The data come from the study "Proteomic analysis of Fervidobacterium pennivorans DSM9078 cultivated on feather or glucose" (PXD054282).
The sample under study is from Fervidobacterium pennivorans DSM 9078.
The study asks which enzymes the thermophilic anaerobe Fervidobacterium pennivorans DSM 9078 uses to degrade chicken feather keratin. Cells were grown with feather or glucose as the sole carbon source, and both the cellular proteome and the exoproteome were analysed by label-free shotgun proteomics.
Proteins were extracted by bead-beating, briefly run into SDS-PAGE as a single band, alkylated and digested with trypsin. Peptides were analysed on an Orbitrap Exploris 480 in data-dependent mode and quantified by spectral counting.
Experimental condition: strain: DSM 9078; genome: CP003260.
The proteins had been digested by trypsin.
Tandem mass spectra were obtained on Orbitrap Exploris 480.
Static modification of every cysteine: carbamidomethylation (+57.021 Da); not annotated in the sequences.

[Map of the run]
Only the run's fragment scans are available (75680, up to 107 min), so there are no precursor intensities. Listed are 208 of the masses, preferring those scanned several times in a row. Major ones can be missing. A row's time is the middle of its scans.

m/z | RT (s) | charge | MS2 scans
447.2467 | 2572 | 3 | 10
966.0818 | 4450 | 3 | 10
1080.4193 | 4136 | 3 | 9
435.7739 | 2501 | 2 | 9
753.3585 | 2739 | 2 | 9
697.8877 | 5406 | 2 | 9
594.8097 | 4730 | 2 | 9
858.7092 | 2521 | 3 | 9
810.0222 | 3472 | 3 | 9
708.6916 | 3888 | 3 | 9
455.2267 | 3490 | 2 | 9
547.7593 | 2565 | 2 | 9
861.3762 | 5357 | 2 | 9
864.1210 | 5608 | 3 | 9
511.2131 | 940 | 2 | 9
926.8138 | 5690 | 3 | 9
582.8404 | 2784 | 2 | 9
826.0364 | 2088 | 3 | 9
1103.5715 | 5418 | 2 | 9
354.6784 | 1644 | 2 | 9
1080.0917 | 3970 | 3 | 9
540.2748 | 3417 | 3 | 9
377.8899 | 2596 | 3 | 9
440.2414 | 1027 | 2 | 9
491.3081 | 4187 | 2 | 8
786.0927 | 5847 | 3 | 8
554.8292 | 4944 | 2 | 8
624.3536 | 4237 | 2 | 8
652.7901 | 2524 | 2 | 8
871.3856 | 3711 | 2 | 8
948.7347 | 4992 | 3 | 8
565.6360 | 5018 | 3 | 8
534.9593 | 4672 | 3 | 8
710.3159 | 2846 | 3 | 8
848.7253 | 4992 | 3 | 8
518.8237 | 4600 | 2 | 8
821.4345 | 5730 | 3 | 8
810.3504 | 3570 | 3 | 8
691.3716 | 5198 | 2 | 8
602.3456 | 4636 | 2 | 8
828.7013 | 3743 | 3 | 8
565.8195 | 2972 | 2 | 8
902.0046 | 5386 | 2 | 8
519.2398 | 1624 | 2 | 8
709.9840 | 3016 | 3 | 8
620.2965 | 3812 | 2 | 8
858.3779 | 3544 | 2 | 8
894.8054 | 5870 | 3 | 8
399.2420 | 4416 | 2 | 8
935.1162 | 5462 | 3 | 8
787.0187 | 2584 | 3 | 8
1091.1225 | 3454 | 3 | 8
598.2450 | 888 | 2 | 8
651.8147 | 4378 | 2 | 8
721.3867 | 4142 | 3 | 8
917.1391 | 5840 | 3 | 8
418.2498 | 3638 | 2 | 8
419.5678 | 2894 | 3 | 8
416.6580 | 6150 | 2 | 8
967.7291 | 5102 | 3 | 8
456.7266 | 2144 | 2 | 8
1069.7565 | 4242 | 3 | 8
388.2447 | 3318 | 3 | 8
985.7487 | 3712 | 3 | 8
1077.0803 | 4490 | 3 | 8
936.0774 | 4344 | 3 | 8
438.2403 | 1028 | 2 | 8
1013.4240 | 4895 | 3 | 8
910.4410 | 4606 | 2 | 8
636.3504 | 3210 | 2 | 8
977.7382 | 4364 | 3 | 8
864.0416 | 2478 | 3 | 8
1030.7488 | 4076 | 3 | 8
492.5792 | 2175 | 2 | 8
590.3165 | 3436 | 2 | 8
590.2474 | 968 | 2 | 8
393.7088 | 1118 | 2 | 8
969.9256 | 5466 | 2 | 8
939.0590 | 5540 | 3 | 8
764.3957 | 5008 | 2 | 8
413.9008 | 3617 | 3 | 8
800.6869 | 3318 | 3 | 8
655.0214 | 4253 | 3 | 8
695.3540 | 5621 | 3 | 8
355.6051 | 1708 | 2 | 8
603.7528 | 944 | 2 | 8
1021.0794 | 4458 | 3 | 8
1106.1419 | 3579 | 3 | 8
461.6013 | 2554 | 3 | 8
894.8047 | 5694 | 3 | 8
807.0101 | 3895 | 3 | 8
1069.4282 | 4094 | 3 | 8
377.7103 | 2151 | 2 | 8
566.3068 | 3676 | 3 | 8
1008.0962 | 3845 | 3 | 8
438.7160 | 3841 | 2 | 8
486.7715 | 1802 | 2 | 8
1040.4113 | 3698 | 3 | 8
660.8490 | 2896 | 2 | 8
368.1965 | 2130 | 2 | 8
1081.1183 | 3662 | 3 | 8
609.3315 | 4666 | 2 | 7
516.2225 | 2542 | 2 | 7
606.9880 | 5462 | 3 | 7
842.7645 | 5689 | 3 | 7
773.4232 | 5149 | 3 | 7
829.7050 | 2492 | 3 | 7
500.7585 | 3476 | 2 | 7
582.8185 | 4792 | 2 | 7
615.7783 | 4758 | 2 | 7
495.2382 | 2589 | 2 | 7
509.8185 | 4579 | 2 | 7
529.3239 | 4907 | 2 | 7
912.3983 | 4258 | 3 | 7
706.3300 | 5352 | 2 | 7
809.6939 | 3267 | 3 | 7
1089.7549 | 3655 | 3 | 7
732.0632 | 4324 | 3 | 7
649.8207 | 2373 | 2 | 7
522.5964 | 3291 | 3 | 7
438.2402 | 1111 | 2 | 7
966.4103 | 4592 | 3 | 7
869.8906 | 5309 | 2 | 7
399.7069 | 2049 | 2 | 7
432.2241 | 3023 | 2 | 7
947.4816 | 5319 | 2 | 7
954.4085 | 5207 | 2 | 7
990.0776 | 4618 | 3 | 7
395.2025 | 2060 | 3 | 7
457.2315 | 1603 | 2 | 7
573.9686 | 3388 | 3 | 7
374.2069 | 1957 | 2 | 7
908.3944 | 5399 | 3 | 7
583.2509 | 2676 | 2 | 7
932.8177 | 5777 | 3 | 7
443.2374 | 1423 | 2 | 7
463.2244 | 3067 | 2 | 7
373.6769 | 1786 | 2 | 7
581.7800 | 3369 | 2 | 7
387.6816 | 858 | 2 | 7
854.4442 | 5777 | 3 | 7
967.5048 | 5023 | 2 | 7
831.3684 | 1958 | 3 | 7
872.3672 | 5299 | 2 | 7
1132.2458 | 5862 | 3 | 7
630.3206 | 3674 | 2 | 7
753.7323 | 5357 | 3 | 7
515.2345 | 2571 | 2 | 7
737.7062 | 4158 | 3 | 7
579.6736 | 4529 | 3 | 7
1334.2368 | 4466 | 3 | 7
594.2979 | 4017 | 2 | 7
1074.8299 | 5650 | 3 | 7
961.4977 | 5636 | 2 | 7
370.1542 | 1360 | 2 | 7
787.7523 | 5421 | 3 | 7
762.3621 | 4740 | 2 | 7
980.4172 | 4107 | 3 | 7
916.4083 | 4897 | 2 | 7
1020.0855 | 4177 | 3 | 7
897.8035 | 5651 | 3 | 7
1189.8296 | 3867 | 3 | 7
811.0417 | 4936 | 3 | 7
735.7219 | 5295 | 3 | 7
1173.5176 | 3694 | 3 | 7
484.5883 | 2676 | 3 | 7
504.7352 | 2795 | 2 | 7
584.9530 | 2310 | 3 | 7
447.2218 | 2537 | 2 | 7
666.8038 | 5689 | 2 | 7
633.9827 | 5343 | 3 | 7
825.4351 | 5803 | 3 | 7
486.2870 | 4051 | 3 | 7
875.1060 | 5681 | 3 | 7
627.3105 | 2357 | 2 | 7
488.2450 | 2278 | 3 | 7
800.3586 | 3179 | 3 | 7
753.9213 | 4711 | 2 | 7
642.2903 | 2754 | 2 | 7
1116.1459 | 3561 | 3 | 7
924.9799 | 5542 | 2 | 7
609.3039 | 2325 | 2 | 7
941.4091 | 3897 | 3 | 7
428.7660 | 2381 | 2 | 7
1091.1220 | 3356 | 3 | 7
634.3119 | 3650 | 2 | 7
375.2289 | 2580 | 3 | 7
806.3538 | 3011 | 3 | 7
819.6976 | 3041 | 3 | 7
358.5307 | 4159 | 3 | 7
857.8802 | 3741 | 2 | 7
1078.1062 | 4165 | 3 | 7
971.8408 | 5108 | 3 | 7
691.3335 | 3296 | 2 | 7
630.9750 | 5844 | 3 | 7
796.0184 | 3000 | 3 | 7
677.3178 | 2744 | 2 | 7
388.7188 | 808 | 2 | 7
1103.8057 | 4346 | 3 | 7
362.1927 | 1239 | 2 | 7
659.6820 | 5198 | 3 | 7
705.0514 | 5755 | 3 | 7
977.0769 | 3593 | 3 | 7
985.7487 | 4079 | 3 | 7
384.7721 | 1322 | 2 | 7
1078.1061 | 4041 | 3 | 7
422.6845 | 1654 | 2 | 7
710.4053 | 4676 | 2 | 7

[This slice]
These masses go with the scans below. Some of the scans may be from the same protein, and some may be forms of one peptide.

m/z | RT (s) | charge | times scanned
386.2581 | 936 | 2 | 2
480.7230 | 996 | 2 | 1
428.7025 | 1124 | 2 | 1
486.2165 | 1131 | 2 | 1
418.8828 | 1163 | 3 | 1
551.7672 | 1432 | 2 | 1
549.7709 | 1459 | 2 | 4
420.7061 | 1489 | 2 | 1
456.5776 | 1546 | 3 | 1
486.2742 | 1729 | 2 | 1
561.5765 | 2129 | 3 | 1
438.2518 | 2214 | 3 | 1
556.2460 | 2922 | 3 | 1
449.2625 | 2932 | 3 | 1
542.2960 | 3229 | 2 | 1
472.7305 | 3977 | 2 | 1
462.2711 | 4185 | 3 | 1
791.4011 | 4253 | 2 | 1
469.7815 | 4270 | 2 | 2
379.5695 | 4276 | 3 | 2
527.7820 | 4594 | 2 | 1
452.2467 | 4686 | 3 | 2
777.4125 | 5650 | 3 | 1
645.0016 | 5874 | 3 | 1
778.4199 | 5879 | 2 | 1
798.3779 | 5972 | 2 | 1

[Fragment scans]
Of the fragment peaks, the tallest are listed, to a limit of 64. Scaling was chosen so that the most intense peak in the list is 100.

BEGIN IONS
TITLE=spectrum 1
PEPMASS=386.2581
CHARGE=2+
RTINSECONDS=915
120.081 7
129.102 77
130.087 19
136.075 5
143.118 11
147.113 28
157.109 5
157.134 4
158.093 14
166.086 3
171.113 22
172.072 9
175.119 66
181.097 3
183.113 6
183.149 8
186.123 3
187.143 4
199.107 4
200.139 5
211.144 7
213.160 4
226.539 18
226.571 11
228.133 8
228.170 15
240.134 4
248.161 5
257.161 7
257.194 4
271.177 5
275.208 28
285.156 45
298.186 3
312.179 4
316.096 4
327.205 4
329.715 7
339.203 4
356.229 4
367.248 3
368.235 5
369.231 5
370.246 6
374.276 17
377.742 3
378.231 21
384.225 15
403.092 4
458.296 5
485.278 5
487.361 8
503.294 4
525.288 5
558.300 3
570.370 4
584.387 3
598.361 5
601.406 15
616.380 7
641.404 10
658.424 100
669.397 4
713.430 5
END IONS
Rank 1: IGNIVKK - secure, 99%
Labelled peaks:
129.102  y_1-H2O
130.087  y_1-NH3
143.118  a_2
147.113  y_1
171.113  b_2
172.072  int GN
200.139  int NI-CO
213.160  int IV
228.133  int NI
228.170  int VK
257.161  a_3
275.208  y_2
285.156  b_3
327.205  int NIV
329.715  y_6²⁺
374.276  y_3
377.742  prec-NH3²⁺
384.225  int GNIV
487.361  y_4
601.406  y_5
641.404  y_6-NH3
658.424  y_6

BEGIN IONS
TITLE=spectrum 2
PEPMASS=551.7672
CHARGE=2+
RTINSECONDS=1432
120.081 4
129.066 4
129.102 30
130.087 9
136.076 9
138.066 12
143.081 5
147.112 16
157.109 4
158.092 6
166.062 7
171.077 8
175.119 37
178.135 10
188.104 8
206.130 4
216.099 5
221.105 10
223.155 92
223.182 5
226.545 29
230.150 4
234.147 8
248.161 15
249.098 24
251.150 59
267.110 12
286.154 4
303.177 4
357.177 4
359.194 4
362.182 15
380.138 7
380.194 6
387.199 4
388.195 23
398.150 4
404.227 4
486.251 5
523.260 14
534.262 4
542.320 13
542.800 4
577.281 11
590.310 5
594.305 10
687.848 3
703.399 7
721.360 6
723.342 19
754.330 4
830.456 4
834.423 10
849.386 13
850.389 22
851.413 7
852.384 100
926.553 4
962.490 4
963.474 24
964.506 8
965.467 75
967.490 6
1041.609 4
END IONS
Rank 1: HLEEW[Trp->Kynurenin]TQR - probable, 90%
Labelled peaks:
157.109  y_1-H2O
158.092  y_1-NH3
175.119  y_1
223.155  a_2
251.150  b_2
286.154  y_2-NH3
303.177  y_2
362.182  b_3-H2O
380.194  b_3
387.199  y_3-NH3
404.227  y_3
594.305  y_4
723.342  y_5
852.384  y_6
965.467  y_7

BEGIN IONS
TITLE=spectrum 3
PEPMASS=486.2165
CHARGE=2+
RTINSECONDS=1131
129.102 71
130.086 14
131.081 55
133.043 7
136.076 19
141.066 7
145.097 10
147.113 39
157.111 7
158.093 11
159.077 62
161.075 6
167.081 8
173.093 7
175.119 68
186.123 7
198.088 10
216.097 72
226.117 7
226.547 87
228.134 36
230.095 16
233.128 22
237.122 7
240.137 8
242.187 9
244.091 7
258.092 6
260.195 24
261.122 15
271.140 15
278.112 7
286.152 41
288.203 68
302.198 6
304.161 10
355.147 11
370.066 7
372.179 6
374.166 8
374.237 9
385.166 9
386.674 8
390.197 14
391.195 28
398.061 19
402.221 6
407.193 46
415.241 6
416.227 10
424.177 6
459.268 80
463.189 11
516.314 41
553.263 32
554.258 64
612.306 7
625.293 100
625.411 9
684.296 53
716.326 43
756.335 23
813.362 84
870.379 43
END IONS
Rank 1: TGGMAYSER - secure, 99%
Labelled peaks:
131.081  a_2
136.076  imm(Y)
141.066  b_2-H2O
158.093  y_1-NH3
159.077  b_2
175.119  y_1
198.088  b_3-H2O
216.097  b_3
286.152  y_2-H2O
304.161  y_2
374.166  y_3-NH3
391.195  y_3
554.258  y_4
625.293  y_5
756.335  y_6
813.362  y_7
870.379  y_8

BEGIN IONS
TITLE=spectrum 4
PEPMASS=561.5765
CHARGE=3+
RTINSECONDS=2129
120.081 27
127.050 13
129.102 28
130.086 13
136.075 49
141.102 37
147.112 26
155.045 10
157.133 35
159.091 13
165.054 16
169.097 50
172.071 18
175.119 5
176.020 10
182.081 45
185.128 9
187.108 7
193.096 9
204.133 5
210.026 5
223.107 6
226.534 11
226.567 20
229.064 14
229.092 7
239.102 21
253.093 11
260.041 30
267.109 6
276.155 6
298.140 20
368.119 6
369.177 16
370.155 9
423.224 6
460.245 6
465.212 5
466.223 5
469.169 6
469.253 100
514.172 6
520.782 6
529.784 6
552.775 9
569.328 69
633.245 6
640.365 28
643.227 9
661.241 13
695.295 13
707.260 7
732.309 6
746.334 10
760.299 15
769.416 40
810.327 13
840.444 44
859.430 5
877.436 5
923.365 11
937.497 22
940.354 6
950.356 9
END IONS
Rank 1: EHCSFVIDTENM[Oxidation]GK - probable, 90%
Labelled peaks:
120.081  imm(F)
129.102  y_1-H2O
130.086  y_1-NH3
147.112  y_1
187.108  y_2-NH3
204.133  y_2
267.109  b_2
465.212  y_4
514.172  b_4
633.245  a_5
643.227  b_5-H2O
661.241  b_5
695.295  y_6
732.309  a_6
746.334  y_7-CH4SO
760.299  b_6
810.327  y_7

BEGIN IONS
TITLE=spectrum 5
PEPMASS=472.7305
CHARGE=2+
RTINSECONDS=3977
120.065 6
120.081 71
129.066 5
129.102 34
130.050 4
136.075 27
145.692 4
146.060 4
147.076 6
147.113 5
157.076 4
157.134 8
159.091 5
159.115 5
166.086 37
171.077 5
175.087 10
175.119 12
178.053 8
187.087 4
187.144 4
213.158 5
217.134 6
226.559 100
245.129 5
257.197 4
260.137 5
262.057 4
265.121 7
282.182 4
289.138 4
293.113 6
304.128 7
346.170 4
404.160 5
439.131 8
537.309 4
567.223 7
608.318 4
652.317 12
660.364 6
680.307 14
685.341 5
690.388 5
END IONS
Rank 1: KCDYIVF - secure, 98%
Labelled peaks:
120.081  imm(F)
136.075  imm(Y)
166.086  y_1
404.160  b_3
439.131  int CDY
567.223  b_4
680.307  b_5

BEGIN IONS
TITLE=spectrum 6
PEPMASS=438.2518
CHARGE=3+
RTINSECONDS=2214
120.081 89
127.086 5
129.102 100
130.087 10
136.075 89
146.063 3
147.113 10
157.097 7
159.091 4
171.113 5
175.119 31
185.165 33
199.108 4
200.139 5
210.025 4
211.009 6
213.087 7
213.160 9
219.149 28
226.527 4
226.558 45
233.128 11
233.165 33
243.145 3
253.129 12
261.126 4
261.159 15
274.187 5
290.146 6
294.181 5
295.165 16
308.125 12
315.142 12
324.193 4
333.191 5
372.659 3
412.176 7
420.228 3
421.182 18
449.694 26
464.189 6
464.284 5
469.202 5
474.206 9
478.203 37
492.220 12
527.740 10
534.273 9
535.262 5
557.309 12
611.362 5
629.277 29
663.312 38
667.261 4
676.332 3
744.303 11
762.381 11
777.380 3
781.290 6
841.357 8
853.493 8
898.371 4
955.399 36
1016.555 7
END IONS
Rank 1: AKPYNKFGLFK - probable, 90%
Labelled peaks:
120.081  imm(F)
129.102  y_1-H2O
130.087  y_1-NH3
136.075  imm(Y)
147.113  y_1
200.139  b_2
294.181  y_2
333.191  int KFG
464.284  y_4
557.309  y_9²⁺
611.362  y_5
853.493  y_7
1016.555  y_8

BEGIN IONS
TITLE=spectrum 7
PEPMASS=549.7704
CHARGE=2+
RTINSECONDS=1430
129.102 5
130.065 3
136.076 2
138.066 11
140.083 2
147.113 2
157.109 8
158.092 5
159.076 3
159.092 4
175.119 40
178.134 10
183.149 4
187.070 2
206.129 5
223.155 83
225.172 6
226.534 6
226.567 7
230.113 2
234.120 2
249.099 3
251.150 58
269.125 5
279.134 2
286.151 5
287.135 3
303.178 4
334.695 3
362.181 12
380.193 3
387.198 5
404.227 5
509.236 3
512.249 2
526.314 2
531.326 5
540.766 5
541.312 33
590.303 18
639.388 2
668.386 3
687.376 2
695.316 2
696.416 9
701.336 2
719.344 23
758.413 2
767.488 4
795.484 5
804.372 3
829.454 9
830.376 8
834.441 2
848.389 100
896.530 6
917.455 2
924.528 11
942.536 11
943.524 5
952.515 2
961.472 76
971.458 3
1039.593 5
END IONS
Relative to scan 2, this peptide measures about 3.99 Da lighter. Shared peaks include scan 2's b_2, b_3, y_1, y_2 and y_3. Shifted by that mass: that scan's y_4 to 590.303, y_5 to 719.344, y_6 to 848.389, y_7 to 961.472.
Rank 1: HLEEWTQR - secure, 99%
Labelled peaks:
157.109  y_1-H2O
158.092  y_1-NH3
159.092  imm(W)
175.119  y_1
223.155  a_2
230.113  int TQ
251.150  b_2
286.151  y_2-NH3
303.178  y_2
362.181  b_3-H2O
380.193  b_3
387.198  y_3-NH3
404.227  y_3
509.236  b_4
540.766  prec-H2O²⁺
590.303  y_4
695.316  b_5
701.336  y_5-H2O
719.344  y_5
830.376  y_6-H2O
848.389  y_6
961.472  y_7

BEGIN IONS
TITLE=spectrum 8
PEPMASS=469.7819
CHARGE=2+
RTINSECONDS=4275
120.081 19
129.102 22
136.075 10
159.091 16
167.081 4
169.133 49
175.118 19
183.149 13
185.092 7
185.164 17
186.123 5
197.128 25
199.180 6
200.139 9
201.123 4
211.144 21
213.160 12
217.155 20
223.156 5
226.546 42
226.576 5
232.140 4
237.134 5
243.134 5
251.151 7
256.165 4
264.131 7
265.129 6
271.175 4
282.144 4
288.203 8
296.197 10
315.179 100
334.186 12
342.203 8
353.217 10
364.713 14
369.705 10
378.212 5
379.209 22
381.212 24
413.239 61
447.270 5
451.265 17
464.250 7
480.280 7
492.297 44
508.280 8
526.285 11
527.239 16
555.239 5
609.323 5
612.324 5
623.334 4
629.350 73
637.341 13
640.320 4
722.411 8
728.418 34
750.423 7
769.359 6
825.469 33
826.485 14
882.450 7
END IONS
Rank 1: IPVHLFGR - secure, 99%
Labelled peaks:
120.081  imm(F)
169.133  int PV-CO
175.118  y_1
183.149  a_2
197.128  int PV
211.144  b_2
223.156  int HL-CO
232.140  y_2
237.134  int VH
251.151  int HL
315.179  y_5²⁺
334.186  int PVH
364.713  y_6²⁺
379.209  y_3
413.239  y_7²⁺
447.270  b_4
492.297  y_4
612.324  y_5-NH3
629.350  y_5
728.418  y_6
825.469  y_7

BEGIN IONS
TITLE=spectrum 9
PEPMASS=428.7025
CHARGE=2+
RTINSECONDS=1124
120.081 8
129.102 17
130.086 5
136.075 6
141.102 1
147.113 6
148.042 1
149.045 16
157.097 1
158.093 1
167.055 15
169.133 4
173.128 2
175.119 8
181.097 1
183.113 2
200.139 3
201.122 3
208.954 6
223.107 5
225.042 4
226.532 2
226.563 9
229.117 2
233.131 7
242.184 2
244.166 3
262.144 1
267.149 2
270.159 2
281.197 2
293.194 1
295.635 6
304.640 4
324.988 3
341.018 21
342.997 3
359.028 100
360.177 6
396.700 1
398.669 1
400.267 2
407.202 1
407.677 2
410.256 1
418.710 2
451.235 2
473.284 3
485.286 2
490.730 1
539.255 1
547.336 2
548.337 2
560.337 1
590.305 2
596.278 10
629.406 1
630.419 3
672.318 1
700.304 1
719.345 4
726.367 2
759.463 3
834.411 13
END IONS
Rank 1: M[Oxidation]IGYNSR - uncertain, 55%
Labelled peaks:
136.075  imm(Y)
158.093  y_1-NH3
175.119  y_1
233.131  a_2
396.700  prec-CH4SO²⁺
539.255  y_4
596.278  y_5

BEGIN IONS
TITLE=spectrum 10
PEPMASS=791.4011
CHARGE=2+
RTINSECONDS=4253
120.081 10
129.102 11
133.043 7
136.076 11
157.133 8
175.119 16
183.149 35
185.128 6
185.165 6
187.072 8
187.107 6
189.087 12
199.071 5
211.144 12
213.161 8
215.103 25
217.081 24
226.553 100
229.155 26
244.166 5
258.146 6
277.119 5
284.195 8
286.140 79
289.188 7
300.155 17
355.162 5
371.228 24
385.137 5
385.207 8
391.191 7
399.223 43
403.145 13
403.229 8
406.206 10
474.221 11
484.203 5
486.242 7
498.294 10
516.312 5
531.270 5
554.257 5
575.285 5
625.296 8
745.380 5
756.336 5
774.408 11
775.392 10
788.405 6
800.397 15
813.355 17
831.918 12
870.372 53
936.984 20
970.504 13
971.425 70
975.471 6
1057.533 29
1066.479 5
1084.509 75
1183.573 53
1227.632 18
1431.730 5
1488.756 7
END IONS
Against scan 3, the neutral mass is about 610.37 Da heavier. Shared peaks include that scan's y_1, y_3, y_4, y_5, y_6, y_7 and y_8.
Rank 1: VDAIVLTGGMAYSER - secure, 99%
Labelled peaks:
136.076  imm(Y)
157.133  int AI-CO
175.119  y_1
185.128  int AI
185.165  int IV-CO
187.072  int DA
187.107  a_2
189.087  int SE-CO
199.071  int SE-H2O
213.161  int IV
215.103  b_2
217.081  int SE
258.146  a_3
284.195  int AIV
286.140  b_3
300.155  int DAI
371.228  a_4
391.191  y_3
399.223  b_4
498.294  b_5
554.257  y_4
625.296  y_5
756.336  y_6
813.355  y_7
870.372  y_8
971.425  y_9
1084.509  y_10
1183.573  y_11

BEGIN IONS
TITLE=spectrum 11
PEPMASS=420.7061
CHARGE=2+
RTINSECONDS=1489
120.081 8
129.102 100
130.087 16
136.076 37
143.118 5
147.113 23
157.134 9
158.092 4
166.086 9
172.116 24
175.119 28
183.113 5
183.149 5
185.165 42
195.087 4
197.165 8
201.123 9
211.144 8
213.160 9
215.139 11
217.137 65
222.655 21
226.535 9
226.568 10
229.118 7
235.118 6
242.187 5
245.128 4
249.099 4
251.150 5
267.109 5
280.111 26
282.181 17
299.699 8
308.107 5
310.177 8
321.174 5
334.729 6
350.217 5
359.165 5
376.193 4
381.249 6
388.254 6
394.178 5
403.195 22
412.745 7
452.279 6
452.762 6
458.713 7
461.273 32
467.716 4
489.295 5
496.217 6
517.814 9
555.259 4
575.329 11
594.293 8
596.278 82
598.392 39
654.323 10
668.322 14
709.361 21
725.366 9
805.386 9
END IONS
Rank 1: MIGYNSR - probable, 95%
Labelled peaks:
136.076  imm(Y)
158.092  y_1-NH3
175.119  y_1
217.137  a_2
245.128  b_2
359.165  y_3-NH3
376.193  y_3
596.278  y_5
709.361  y_6

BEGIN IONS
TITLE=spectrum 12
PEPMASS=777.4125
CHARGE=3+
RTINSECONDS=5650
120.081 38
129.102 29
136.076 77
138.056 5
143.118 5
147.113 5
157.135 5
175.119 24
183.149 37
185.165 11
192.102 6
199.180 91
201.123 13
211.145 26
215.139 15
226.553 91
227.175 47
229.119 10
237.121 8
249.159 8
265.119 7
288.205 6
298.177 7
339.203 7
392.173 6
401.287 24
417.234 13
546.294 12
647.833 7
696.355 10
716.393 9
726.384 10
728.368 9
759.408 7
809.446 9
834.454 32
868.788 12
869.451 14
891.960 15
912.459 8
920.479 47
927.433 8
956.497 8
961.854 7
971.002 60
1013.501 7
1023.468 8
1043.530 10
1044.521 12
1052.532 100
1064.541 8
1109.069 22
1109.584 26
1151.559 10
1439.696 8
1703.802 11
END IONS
Rank 1: ILYTGDIVMNRVEFYDIIR - secure, 99%
Labelled peaks:
120.081  imm(F)
136.076  imm(Y)
175.119  y_1
199.180  a_2
201.123  int DI-CO
227.175  b_2
229.119  int DI
237.121  int YT-CO
265.119  int YT
288.205  y_2
401.287  y_3
728.368  y_11²⁺
834.454  y_13²⁺
891.960  y_14²⁺
920.479  y_15²⁺
971.002  y_16²⁺
1013.501  b_17-NH3²⁺
1043.530  y_17-H2O²⁺
1052.532  y_17²⁺
1109.069  y_18²⁺

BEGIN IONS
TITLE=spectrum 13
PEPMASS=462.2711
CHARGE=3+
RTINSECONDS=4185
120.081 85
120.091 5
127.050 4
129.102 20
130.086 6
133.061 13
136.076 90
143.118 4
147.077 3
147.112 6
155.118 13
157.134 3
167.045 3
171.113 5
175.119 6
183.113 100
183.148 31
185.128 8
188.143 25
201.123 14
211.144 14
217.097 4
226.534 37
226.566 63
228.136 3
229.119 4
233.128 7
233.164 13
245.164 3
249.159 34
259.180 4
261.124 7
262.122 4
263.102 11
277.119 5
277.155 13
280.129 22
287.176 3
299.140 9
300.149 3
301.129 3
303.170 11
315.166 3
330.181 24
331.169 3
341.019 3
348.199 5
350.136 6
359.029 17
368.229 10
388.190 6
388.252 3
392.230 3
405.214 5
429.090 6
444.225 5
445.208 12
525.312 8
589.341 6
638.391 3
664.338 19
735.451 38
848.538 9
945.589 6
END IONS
Rank 1: LYYPLPLHLQK - secure, 99%
Labelled peaks:
129.102  y_1-H2O
130.086  y_1-NH3
136.076  imm(Y)
147.112  y_1
249.159  a_2
277.155  b_2
368.229  y_6²⁺
388.252  y_3
525.312  y_4
589.341  int PLHLQ
638.391  y_5
735.451  y_6
848.538  y_7
945.589  y_8

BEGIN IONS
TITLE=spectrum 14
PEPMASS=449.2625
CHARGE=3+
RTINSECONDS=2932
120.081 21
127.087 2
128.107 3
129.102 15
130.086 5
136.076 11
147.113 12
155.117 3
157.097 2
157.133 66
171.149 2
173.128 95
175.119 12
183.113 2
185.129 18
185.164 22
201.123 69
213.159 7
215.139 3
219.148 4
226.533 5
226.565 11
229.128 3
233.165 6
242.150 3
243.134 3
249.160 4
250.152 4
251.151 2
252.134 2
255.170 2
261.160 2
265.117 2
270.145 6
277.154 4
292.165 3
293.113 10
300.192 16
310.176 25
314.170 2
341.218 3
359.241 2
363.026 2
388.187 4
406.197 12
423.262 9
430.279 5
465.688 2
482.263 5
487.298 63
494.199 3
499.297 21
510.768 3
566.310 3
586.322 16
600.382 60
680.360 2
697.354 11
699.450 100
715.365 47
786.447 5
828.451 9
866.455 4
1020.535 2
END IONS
Rank 1: VILGPSVEKFEK - probable, 90%
Labelled peaks:
120.081  imm(F)
129.102  y_1-H2O
130.086  y_1-NH3
147.113  y_1
185.164  a_2
213.159  b_2
406.197  y_3-NH3
482.263  y_8²⁺
510.768  y_9²⁺
680.360  y_5
866.455  y_7
1020.535  y_9

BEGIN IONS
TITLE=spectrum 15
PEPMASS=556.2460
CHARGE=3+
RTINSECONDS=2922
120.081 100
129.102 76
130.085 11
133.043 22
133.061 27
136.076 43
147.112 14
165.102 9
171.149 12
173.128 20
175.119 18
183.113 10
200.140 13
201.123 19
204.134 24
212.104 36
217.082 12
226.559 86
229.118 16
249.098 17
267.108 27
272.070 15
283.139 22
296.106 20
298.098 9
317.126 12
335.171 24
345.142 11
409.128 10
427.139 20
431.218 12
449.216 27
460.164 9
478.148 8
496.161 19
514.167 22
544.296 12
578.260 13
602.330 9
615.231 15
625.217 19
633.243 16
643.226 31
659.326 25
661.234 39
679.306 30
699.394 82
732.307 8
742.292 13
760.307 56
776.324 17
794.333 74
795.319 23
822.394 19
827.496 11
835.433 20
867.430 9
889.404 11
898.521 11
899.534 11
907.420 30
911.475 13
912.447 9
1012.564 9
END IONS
Compared with scan 4, this peptide measures about 15.99 Da lighter. Shared peaks include scan 4's b_2, b_4, b_5, b_6, y_1 and y_2. Shifted by that mass: that scan's y_4 to 449.216, y_6 to 679.306, y_7 to 794.333.
Rank 1: EHCSFVIDTENMGK - secure, 99%
Labelled peaks:
120.081  imm(F)
129.102  y_1-H2O
130.085  y_1-NH3
133.043  imm(C(cam))
147.112  y_1
201.123  int ID-CO
204.134  y_2
217.082  int DT
229.118  int ID
249.098  b_2-H2O
267.108  b_2
298.098  int HC
335.171  y_3
345.142  int TEN
409.128  b_3-H2O
427.139  b_3
449.216  y_4
460.164  int DTEN
496.161  b_4-H2O
514.167  b_4
578.260  y_5
633.243  a_5
643.226  b_5-H2O
661.234  b_5
679.306  y_6
732.307  b_12²⁺
742.292  b_6-H2O
760.307  b_6
776.324  y_7-H2O
794.333  y_7
889.404  y_8-H2O
907.420  y_8

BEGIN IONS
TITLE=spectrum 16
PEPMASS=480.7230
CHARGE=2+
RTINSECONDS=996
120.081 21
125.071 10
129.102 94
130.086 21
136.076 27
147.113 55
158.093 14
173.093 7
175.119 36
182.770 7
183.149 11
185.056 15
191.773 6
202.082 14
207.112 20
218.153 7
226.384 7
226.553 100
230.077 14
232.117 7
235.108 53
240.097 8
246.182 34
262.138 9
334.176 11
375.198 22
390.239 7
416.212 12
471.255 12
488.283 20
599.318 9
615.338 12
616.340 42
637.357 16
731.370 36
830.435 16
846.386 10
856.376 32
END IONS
Rank 1: NDDQLAER - secure, 99%
Labelled peaks:
158.093  y_1-NH3
175.119  y_1
202.082  a_2
230.077  b_2
375.198  y_3
471.255  y_4-NH3
488.283  y_4
599.318  y_5-NH3
616.340  y_5
731.370  y_6
846.386  y_7

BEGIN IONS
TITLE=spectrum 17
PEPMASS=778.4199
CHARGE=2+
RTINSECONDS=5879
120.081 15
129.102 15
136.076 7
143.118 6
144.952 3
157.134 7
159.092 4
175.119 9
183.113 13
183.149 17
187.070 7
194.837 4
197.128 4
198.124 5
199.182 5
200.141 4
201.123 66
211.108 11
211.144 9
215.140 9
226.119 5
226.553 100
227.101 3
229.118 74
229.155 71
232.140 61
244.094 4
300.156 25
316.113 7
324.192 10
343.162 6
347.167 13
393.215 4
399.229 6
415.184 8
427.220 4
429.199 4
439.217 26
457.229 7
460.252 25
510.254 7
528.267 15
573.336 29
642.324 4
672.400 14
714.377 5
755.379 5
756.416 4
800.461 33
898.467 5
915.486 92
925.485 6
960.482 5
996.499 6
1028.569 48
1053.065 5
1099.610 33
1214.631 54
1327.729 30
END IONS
Rank 1: EVLDAIDQVILDGR - secure, 99%
Labelled peaks:
175.119  y_1
187.070  int DA
201.123  a_2
211.108  b_2-H2O
229.118  b_2
232.140  y_2
244.094  int DQ
300.156  int LDA
324.192  b_3-H2O
343.162  int DQV
347.167  y_3
415.184  int DAID
439.217  b_4-H2O
457.229  b_4
460.252  y_4
510.254  b_5-H2O
528.267  b_5
573.336  y_5
672.400  y_6
800.461  y_7
898.467  y_8-NH3
915.486  y_8
1028.569  y_9
1099.610  y_10
1214.631  y_11
1327.729  y_12

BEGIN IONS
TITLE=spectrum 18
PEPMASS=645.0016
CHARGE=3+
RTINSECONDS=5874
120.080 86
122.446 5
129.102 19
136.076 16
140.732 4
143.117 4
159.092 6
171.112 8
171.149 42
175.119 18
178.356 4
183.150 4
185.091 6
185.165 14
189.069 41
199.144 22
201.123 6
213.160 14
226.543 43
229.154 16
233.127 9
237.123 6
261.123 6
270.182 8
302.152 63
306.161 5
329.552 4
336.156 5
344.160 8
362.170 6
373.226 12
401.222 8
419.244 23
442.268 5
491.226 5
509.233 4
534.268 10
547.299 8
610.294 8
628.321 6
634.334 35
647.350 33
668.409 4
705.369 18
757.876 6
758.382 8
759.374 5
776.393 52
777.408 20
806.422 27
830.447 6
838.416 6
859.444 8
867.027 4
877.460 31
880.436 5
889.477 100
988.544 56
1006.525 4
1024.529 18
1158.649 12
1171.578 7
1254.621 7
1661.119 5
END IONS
Rank 1: VVTTPYTFFATASCIVR - secure, 99%
Labelled peaks:
120.080  imm(F)
136.076  imm(Y)
171.149  a_2
175.119  y_1
199.144  b_2
344.160  int TPY-H2O
362.170  int TPY
547.299  y_4
628.321  y_11-NH3²⁺
634.334  y_5
705.369  y_6
757.876  y_13-H2O²⁺
758.382  y_13-NH3²⁺
806.422  y_7
859.444  y_8-H2O
877.460  y_8
1006.525  y_9-H2O
1024.529  y_9
1171.578  y_10
1254.621  y_11-H2O
Probable second peptide in the scan: MGLVLELDLMR (2+, m/z 645.35): b_2 189.069, b_3 302.152, y_2 306.161, b_4 401.222, y_3 419.244, y_4 534.268, y_5 647.350, y_6 776.393, y_7 889.477, y_8 988.544, y_10 1158.649

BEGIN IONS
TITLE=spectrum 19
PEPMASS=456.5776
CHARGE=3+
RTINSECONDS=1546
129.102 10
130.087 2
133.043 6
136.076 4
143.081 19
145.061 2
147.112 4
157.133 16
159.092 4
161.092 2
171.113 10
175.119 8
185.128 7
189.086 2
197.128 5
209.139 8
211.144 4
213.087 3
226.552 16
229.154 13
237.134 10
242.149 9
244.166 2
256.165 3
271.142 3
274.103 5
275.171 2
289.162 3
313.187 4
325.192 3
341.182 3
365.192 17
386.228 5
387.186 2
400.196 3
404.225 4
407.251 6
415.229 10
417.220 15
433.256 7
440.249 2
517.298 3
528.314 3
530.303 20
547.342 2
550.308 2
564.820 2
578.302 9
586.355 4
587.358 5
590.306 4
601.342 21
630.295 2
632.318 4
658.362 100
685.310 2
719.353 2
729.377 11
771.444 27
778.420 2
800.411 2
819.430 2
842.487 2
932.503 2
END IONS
Compared with scan 7, this peptide measures about 269.18 Da heavier. Shared peaks include scan 7's y_1, y_3, y_4 and y_5. Moved by the same mass: scan 7's b_4 to 778.420 (b_6 here).
Rank 1: LRHLEEWTQR - probable, 90%
Labelled peaks:
159.092  imm(W)
175.119  y_1
325.192  b_5²⁺
404.225  y_3
407.251  b_3
590.306  y_4
719.353  y_5
778.420  b_6
Probable second peptide in the scan: AALGAIQNR (2+, m/z 457.26): b_2 143.081, b_3 256.165, y_2 289.162, b_4 313.187, y_3 417.220, y_4 530.303, y_5 601.342, y_6 658.362, y_7 771.444, y_8 842.487

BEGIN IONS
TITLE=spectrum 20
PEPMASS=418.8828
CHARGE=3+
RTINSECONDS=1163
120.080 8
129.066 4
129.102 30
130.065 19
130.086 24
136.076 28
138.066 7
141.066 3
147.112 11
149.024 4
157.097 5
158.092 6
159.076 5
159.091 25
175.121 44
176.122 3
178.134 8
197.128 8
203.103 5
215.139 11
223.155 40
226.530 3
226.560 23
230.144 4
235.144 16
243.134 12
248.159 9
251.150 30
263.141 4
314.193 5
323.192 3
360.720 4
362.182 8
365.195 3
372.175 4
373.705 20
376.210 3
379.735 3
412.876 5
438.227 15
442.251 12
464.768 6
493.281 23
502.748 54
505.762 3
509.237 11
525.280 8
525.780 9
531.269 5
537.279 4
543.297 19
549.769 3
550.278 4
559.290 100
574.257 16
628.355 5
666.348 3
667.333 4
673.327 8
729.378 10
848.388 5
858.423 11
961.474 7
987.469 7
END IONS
Relative to scan 7, this peptide measures about 156.10 Da heavier. Shared peaks include scan 7's b_2, b_4 and y_1.
Rank 1: HLEEWTQRR - secure, 99%
Labelled peaks:
158.092  y_1-NH3
159.091  imm(W)
175.121  y_1
215.139  int LE-CO
223.155  a_2
230.144  y_3²⁺
243.134  int LE
251.150  b_2
314.193  y_2-NH3
362.182  b_3-H2O
365.195  y_5-NH3²⁺
372.175  int LEE
373.705  y_5²⁺
412.876  prec-H2O³⁺
438.227  y_6²⁺
442.251  y_3-NH3
502.748  y_7²⁺
509.237  b_4
543.297  y_4-NH3
559.290  y_8²⁺
729.378  y_5-NH3
858.423  y_6-NH3
987.469  y_7-NH3

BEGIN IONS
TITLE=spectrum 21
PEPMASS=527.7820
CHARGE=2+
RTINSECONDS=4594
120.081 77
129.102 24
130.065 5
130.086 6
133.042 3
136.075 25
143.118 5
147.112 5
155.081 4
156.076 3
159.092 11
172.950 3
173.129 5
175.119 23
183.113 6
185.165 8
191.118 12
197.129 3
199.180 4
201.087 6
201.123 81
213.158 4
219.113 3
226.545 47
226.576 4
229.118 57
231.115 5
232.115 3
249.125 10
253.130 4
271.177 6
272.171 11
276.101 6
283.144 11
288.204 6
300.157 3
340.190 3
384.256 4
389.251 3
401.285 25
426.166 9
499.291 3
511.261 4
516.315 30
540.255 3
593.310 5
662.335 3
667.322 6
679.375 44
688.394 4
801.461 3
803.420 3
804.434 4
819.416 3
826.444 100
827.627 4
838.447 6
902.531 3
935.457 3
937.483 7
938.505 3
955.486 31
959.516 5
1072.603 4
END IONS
Compared with scan 12, the neutral mass is about 1275.67 Da lighter. The peaks in common include scan 12's y_1, y_2 and y_3.
Rank 1: VEFYDIIR - secure, 99%
Labelled peaks:
120.081  imm(F)
136.075  imm(Y)
175.119  y_1
201.123  a_2
229.118  b_2
271.177  y_2-NH3
288.204  y_2
340.190  y_5²⁺
384.256  y_3-NH3
401.285  y_3
426.166  int FYD
499.291  y_4-NH3
516.315  y_4
679.375  y_5
826.444  y_6
937.483  y_7-H2O
955.486  y_7

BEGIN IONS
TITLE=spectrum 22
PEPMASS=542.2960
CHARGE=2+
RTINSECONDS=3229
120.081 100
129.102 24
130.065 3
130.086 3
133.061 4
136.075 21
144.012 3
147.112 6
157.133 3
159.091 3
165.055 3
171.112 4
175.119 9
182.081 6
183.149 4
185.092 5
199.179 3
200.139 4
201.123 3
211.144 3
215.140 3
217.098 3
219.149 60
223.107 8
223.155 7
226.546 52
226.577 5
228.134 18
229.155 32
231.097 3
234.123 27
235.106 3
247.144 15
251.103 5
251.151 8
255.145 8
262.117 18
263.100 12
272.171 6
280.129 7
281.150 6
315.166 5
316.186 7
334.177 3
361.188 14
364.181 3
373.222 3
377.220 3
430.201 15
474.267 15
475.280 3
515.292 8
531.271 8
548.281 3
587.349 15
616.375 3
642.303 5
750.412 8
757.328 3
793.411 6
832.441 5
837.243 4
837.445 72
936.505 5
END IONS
Rank 1: FVSYLTTPR - secure, 99%
Labelled peaks:
120.081  imm(F)
136.075  imm(Y)
175.119  y_1
215.140  int LT
219.149  a_2
223.107  int SY-CO
247.144  b_2
251.103  int SY
255.145  y_2-NH3
272.171  y_2
316.186  int LTT
334.177  b_3
373.222  y_3
474.267  y_4
587.349  y_5
750.412  y_6
837.445  y_7
936.505  y_8

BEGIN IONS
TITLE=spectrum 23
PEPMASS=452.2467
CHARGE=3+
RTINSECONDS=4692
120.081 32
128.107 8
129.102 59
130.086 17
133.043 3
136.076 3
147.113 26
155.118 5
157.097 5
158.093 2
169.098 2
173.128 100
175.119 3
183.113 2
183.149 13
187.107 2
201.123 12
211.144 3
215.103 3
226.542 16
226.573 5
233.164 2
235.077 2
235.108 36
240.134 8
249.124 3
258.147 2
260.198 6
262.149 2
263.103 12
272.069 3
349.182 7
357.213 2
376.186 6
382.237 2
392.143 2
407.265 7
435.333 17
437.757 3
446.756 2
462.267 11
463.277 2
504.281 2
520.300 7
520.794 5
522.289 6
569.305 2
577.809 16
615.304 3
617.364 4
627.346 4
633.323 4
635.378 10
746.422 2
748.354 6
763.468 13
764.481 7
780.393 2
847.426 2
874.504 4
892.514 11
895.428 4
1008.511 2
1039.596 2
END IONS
Rank 1: TVDFEKLDFLK - secure, 99%
Labelled peaks:
120.081  imm(F)
129.102  y_1-H2O
130.086  y_1-NH3
147.113  y_1
173.128  a_2
183.113  b_2-H2O
187.107  int VD-CO
201.123  b_2
215.103  int VD
235.108  int DF-CO
240.134  int EK-H2O
258.147  int EK
260.198  y_2
263.103  int DF
357.213  int KLD
376.186  int LDF
382.237  y_6²⁺
392.143  int DFE
407.265  y_3
437.757  y_7-H2O²⁺
446.756  y_7²⁺
504.281  y_4-H2O
520.300  y_8²⁺
522.289  y_4
569.305  y_9-NH3²⁺
577.809  y_9²⁺
617.364  y_5-H2O
627.346  y_10²⁺
635.378  y_5
763.468  y_6
874.504  y_7-H2O
892.514  y_7
1039.596  y_8

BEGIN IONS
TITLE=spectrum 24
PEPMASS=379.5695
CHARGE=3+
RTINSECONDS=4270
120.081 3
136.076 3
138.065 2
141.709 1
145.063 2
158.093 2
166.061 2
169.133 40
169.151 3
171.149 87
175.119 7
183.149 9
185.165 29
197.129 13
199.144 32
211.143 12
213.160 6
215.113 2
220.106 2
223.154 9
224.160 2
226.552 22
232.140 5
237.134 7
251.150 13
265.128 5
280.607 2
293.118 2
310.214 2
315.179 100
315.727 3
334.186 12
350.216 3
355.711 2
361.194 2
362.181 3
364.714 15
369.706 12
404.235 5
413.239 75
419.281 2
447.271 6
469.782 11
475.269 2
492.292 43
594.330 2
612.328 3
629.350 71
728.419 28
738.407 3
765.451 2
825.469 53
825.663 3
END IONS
Relative to scan 8, the neutral mass is about 198.14 Da heavier. Shared peaks include scan 8's y_2, y_4, y_5, y_5²⁺, y_6, y_6²⁺, y_7 and y_7²⁺.
Rank 1: VVIPVHLFGR - secure, 99%
Labelled peaks:
120.081  imm(F)
158.093  y_1-NH3
169.133  int PV-CO
171.149  a_2
175.119  y_1
183.149  int IP-CO
185.165  int VI-CO
197.129  int PV
199.144  b_2
211.143  int IP
213.160  int VI
215.113  y_2-NH3
223.154  int HL-CO
224.160  int HL-CO iso1
232.140  y_2
237.134  int VH
251.150  int HL
310.214  int VIP
315.179  y_5²⁺
334.186  int PVH
350.216  int VHL
362.181  y_3-NH3
364.714  y_6²⁺
413.239  y_7²⁺
447.271  int IPVH
469.782  y_8²⁺
475.269  y_4-NH3
492.292  y_4
612.328  y_5-NH3
629.350  y_5
728.419  y_6
825.469  y_7

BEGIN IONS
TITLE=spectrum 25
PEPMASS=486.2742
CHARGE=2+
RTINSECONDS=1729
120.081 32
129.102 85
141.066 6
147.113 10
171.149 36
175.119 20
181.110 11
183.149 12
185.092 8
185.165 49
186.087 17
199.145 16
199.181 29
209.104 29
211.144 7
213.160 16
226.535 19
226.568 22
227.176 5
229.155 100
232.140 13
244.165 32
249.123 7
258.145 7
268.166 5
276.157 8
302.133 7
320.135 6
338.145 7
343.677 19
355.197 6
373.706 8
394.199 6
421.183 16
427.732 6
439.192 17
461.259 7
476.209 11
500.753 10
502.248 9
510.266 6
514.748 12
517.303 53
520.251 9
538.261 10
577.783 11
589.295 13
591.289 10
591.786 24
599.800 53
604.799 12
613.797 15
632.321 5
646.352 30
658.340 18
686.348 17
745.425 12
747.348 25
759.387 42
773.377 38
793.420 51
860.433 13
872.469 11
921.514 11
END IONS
Rank 1: VLTGVEEPK - secure, 99%
Labelled peaks:
129.102  y_1-H2O
147.113  y_1
185.165  a_2
213.160  b_2
244.165  y_2
355.197  y_3-H2O
427.732  y_8-H2O²⁺
502.248  y_4
658.340  y_6
759.387  y_7
872.469  y_8
Probable second peptide in the scan: HAETVKFETQLR (3+, m/z 486.93): y_1 175.119, b_2 209.104, b_3 338.145, b_4 439.192, b_5 538.261, y_5 646.352, y_6 793.420, y_7 921.514

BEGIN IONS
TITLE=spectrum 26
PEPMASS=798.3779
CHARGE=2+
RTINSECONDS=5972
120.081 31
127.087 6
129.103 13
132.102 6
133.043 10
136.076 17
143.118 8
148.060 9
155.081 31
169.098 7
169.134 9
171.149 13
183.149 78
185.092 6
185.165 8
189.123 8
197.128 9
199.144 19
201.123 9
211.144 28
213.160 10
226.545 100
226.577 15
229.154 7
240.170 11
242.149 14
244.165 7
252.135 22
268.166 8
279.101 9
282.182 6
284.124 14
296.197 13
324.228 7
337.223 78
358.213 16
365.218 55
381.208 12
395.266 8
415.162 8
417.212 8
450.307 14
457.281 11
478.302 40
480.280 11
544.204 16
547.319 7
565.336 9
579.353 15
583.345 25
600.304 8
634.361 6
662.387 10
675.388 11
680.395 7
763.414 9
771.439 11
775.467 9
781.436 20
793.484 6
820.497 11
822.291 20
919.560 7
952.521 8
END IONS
Rank 1: FAPIFVVPGEMEME - favoured, 65%
Labelled peaks:
120.081  imm(F)
148.060  y_1
279.101  y_2
675.388  b_6
822.291  y_7

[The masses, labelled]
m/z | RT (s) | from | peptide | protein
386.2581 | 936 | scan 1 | IGNIVKK | PLP-dependent enzyme possibly involved in cell wall biogenesis (H9UB33)
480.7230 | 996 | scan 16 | NDDQLAER | PLP-dependent enzyme possibly involved in cell wall biogenesis (H9UB33)
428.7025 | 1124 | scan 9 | M[Oxidation]IGYNSR (uncertain) | PLP-dependent enzyme possibly involved in cell wall biogenesis (H9UB33), if the peptide is right
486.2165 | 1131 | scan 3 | TGGMAYSER | buk
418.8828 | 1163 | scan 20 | HLEEWTQRR | PLP-dependent enzyme possibly involved in cell wall biogenesis (H9UB33)
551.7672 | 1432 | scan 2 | HLEEW[Trp->Kynurenin]TQR | PLP-dependent enzyme possibly involved in cell wall biogenesis (H9UB33)
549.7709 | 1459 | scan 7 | HLEEWTQR | PLP-dependent enzyme possibly involved in cell wall biogenesis (H9UB33)
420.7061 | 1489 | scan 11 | MIGYNSR | PLP-dependent enzyme possibly involved in cell wall biogenesis (H9UB33)
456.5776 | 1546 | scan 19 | LRHLEEWTQR | PLP-dependent enzyme possibly involved in cell wall biogenesis (H9UB33)
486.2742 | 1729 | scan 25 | VLTGVEEPK | buk
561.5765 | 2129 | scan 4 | EHCSFVIDTENM[Oxidation]GK | Metallo-beta-lactamase domain-containing protein 1 (H9UAR0)
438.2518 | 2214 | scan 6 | AKPYNKFGLFK | Metallo-beta-lactamase domain-containing protein 1 (H9UAR0)
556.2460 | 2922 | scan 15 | EHCSFVIDTENMGK | Metallo-beta-lactamase domain-containing protein 1 (H9UAR0)
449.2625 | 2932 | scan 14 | VILGPSVEKFEK | PLP-dependent enzyme possibly involved in cell wall biogenesis (H9UB33)
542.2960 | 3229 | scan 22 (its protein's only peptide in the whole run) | FVSYLTTPR | ABC-type multidrug transport system, permease component (H9UC24) (rests on one peptide)
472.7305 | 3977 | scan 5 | KCDYIVF | Metallo-beta-lactamase domain-containing protein 1 (H9UAR0)
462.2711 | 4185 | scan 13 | LYYPLPLHLQK | PLP-dependent enzyme possibly involved in cell wall biogenesis (H9UB33)
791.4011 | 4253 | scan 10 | VDAIVLTGGMAYSER | buk
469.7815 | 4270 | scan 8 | IPVHLFGR | PLP-dependent enzyme possibly involved in cell wall biogenesis (H9UB33)
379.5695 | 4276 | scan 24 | VVIPVHLFGR | PLP-dependent enzyme possibly involved in cell wall biogenesis (H9UB33)
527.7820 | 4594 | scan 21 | VEFYDIIR | Metallo-beta-lactamase domain-containing protein 1 (H9UAR0)
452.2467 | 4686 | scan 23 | TVDFEKLDFLK | PLP-dependent enzyme possibly involved in cell wall biogenesis (H9UB33)
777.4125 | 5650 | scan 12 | ILYTGDIVMNRVEFYDIIR | Metallo-beta-lactamase domain-containing protein 1 (H9UAR0)
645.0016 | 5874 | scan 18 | VVTTPYTFFATASCIVR | PLP-dependent enzyme possibly involved in cell wall biogenesis (H9UB33)
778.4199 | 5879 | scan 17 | EVLDAIDQVILDGR | PLP-dependent enzyme possibly involved in cell wall biogenesis (H9UB33)
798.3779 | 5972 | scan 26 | FAPIFVVPGEMEME (uncertain) | buk, if the peptide is right

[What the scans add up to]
- Scans 1, 2, 7, 8, 11, 13, 14, 16, 17, 18, 19, 20, 23 and 24: 13 peptides of PLP-dependent enzyme possibly involved in cell wall biogenesis (Ferpe_0596, H9UB33). These scans cover residues 17-42, 78-94, 127-147, 168-174, 204-211, 228-234, 247-257 and 319-329 of its 376 residues. Scan 9 may belong here too.
- Scans 3, 10 and 25: 3 peptides of Probable butyrate kinase (buk, H9UAE2). These scans cover residues 295-309 and 343-351 of its 358 residues. Scan 26 may belong here too.
- Scans 4, 5, 6, 12, 15 and 21: 5 peptides of Metallo-beta-lactamase domain-containing protein 1 (Ferpe_0464, H9UAR0). These scans cover residues 94-104, 143-175 and 192-198 of its 212 residues.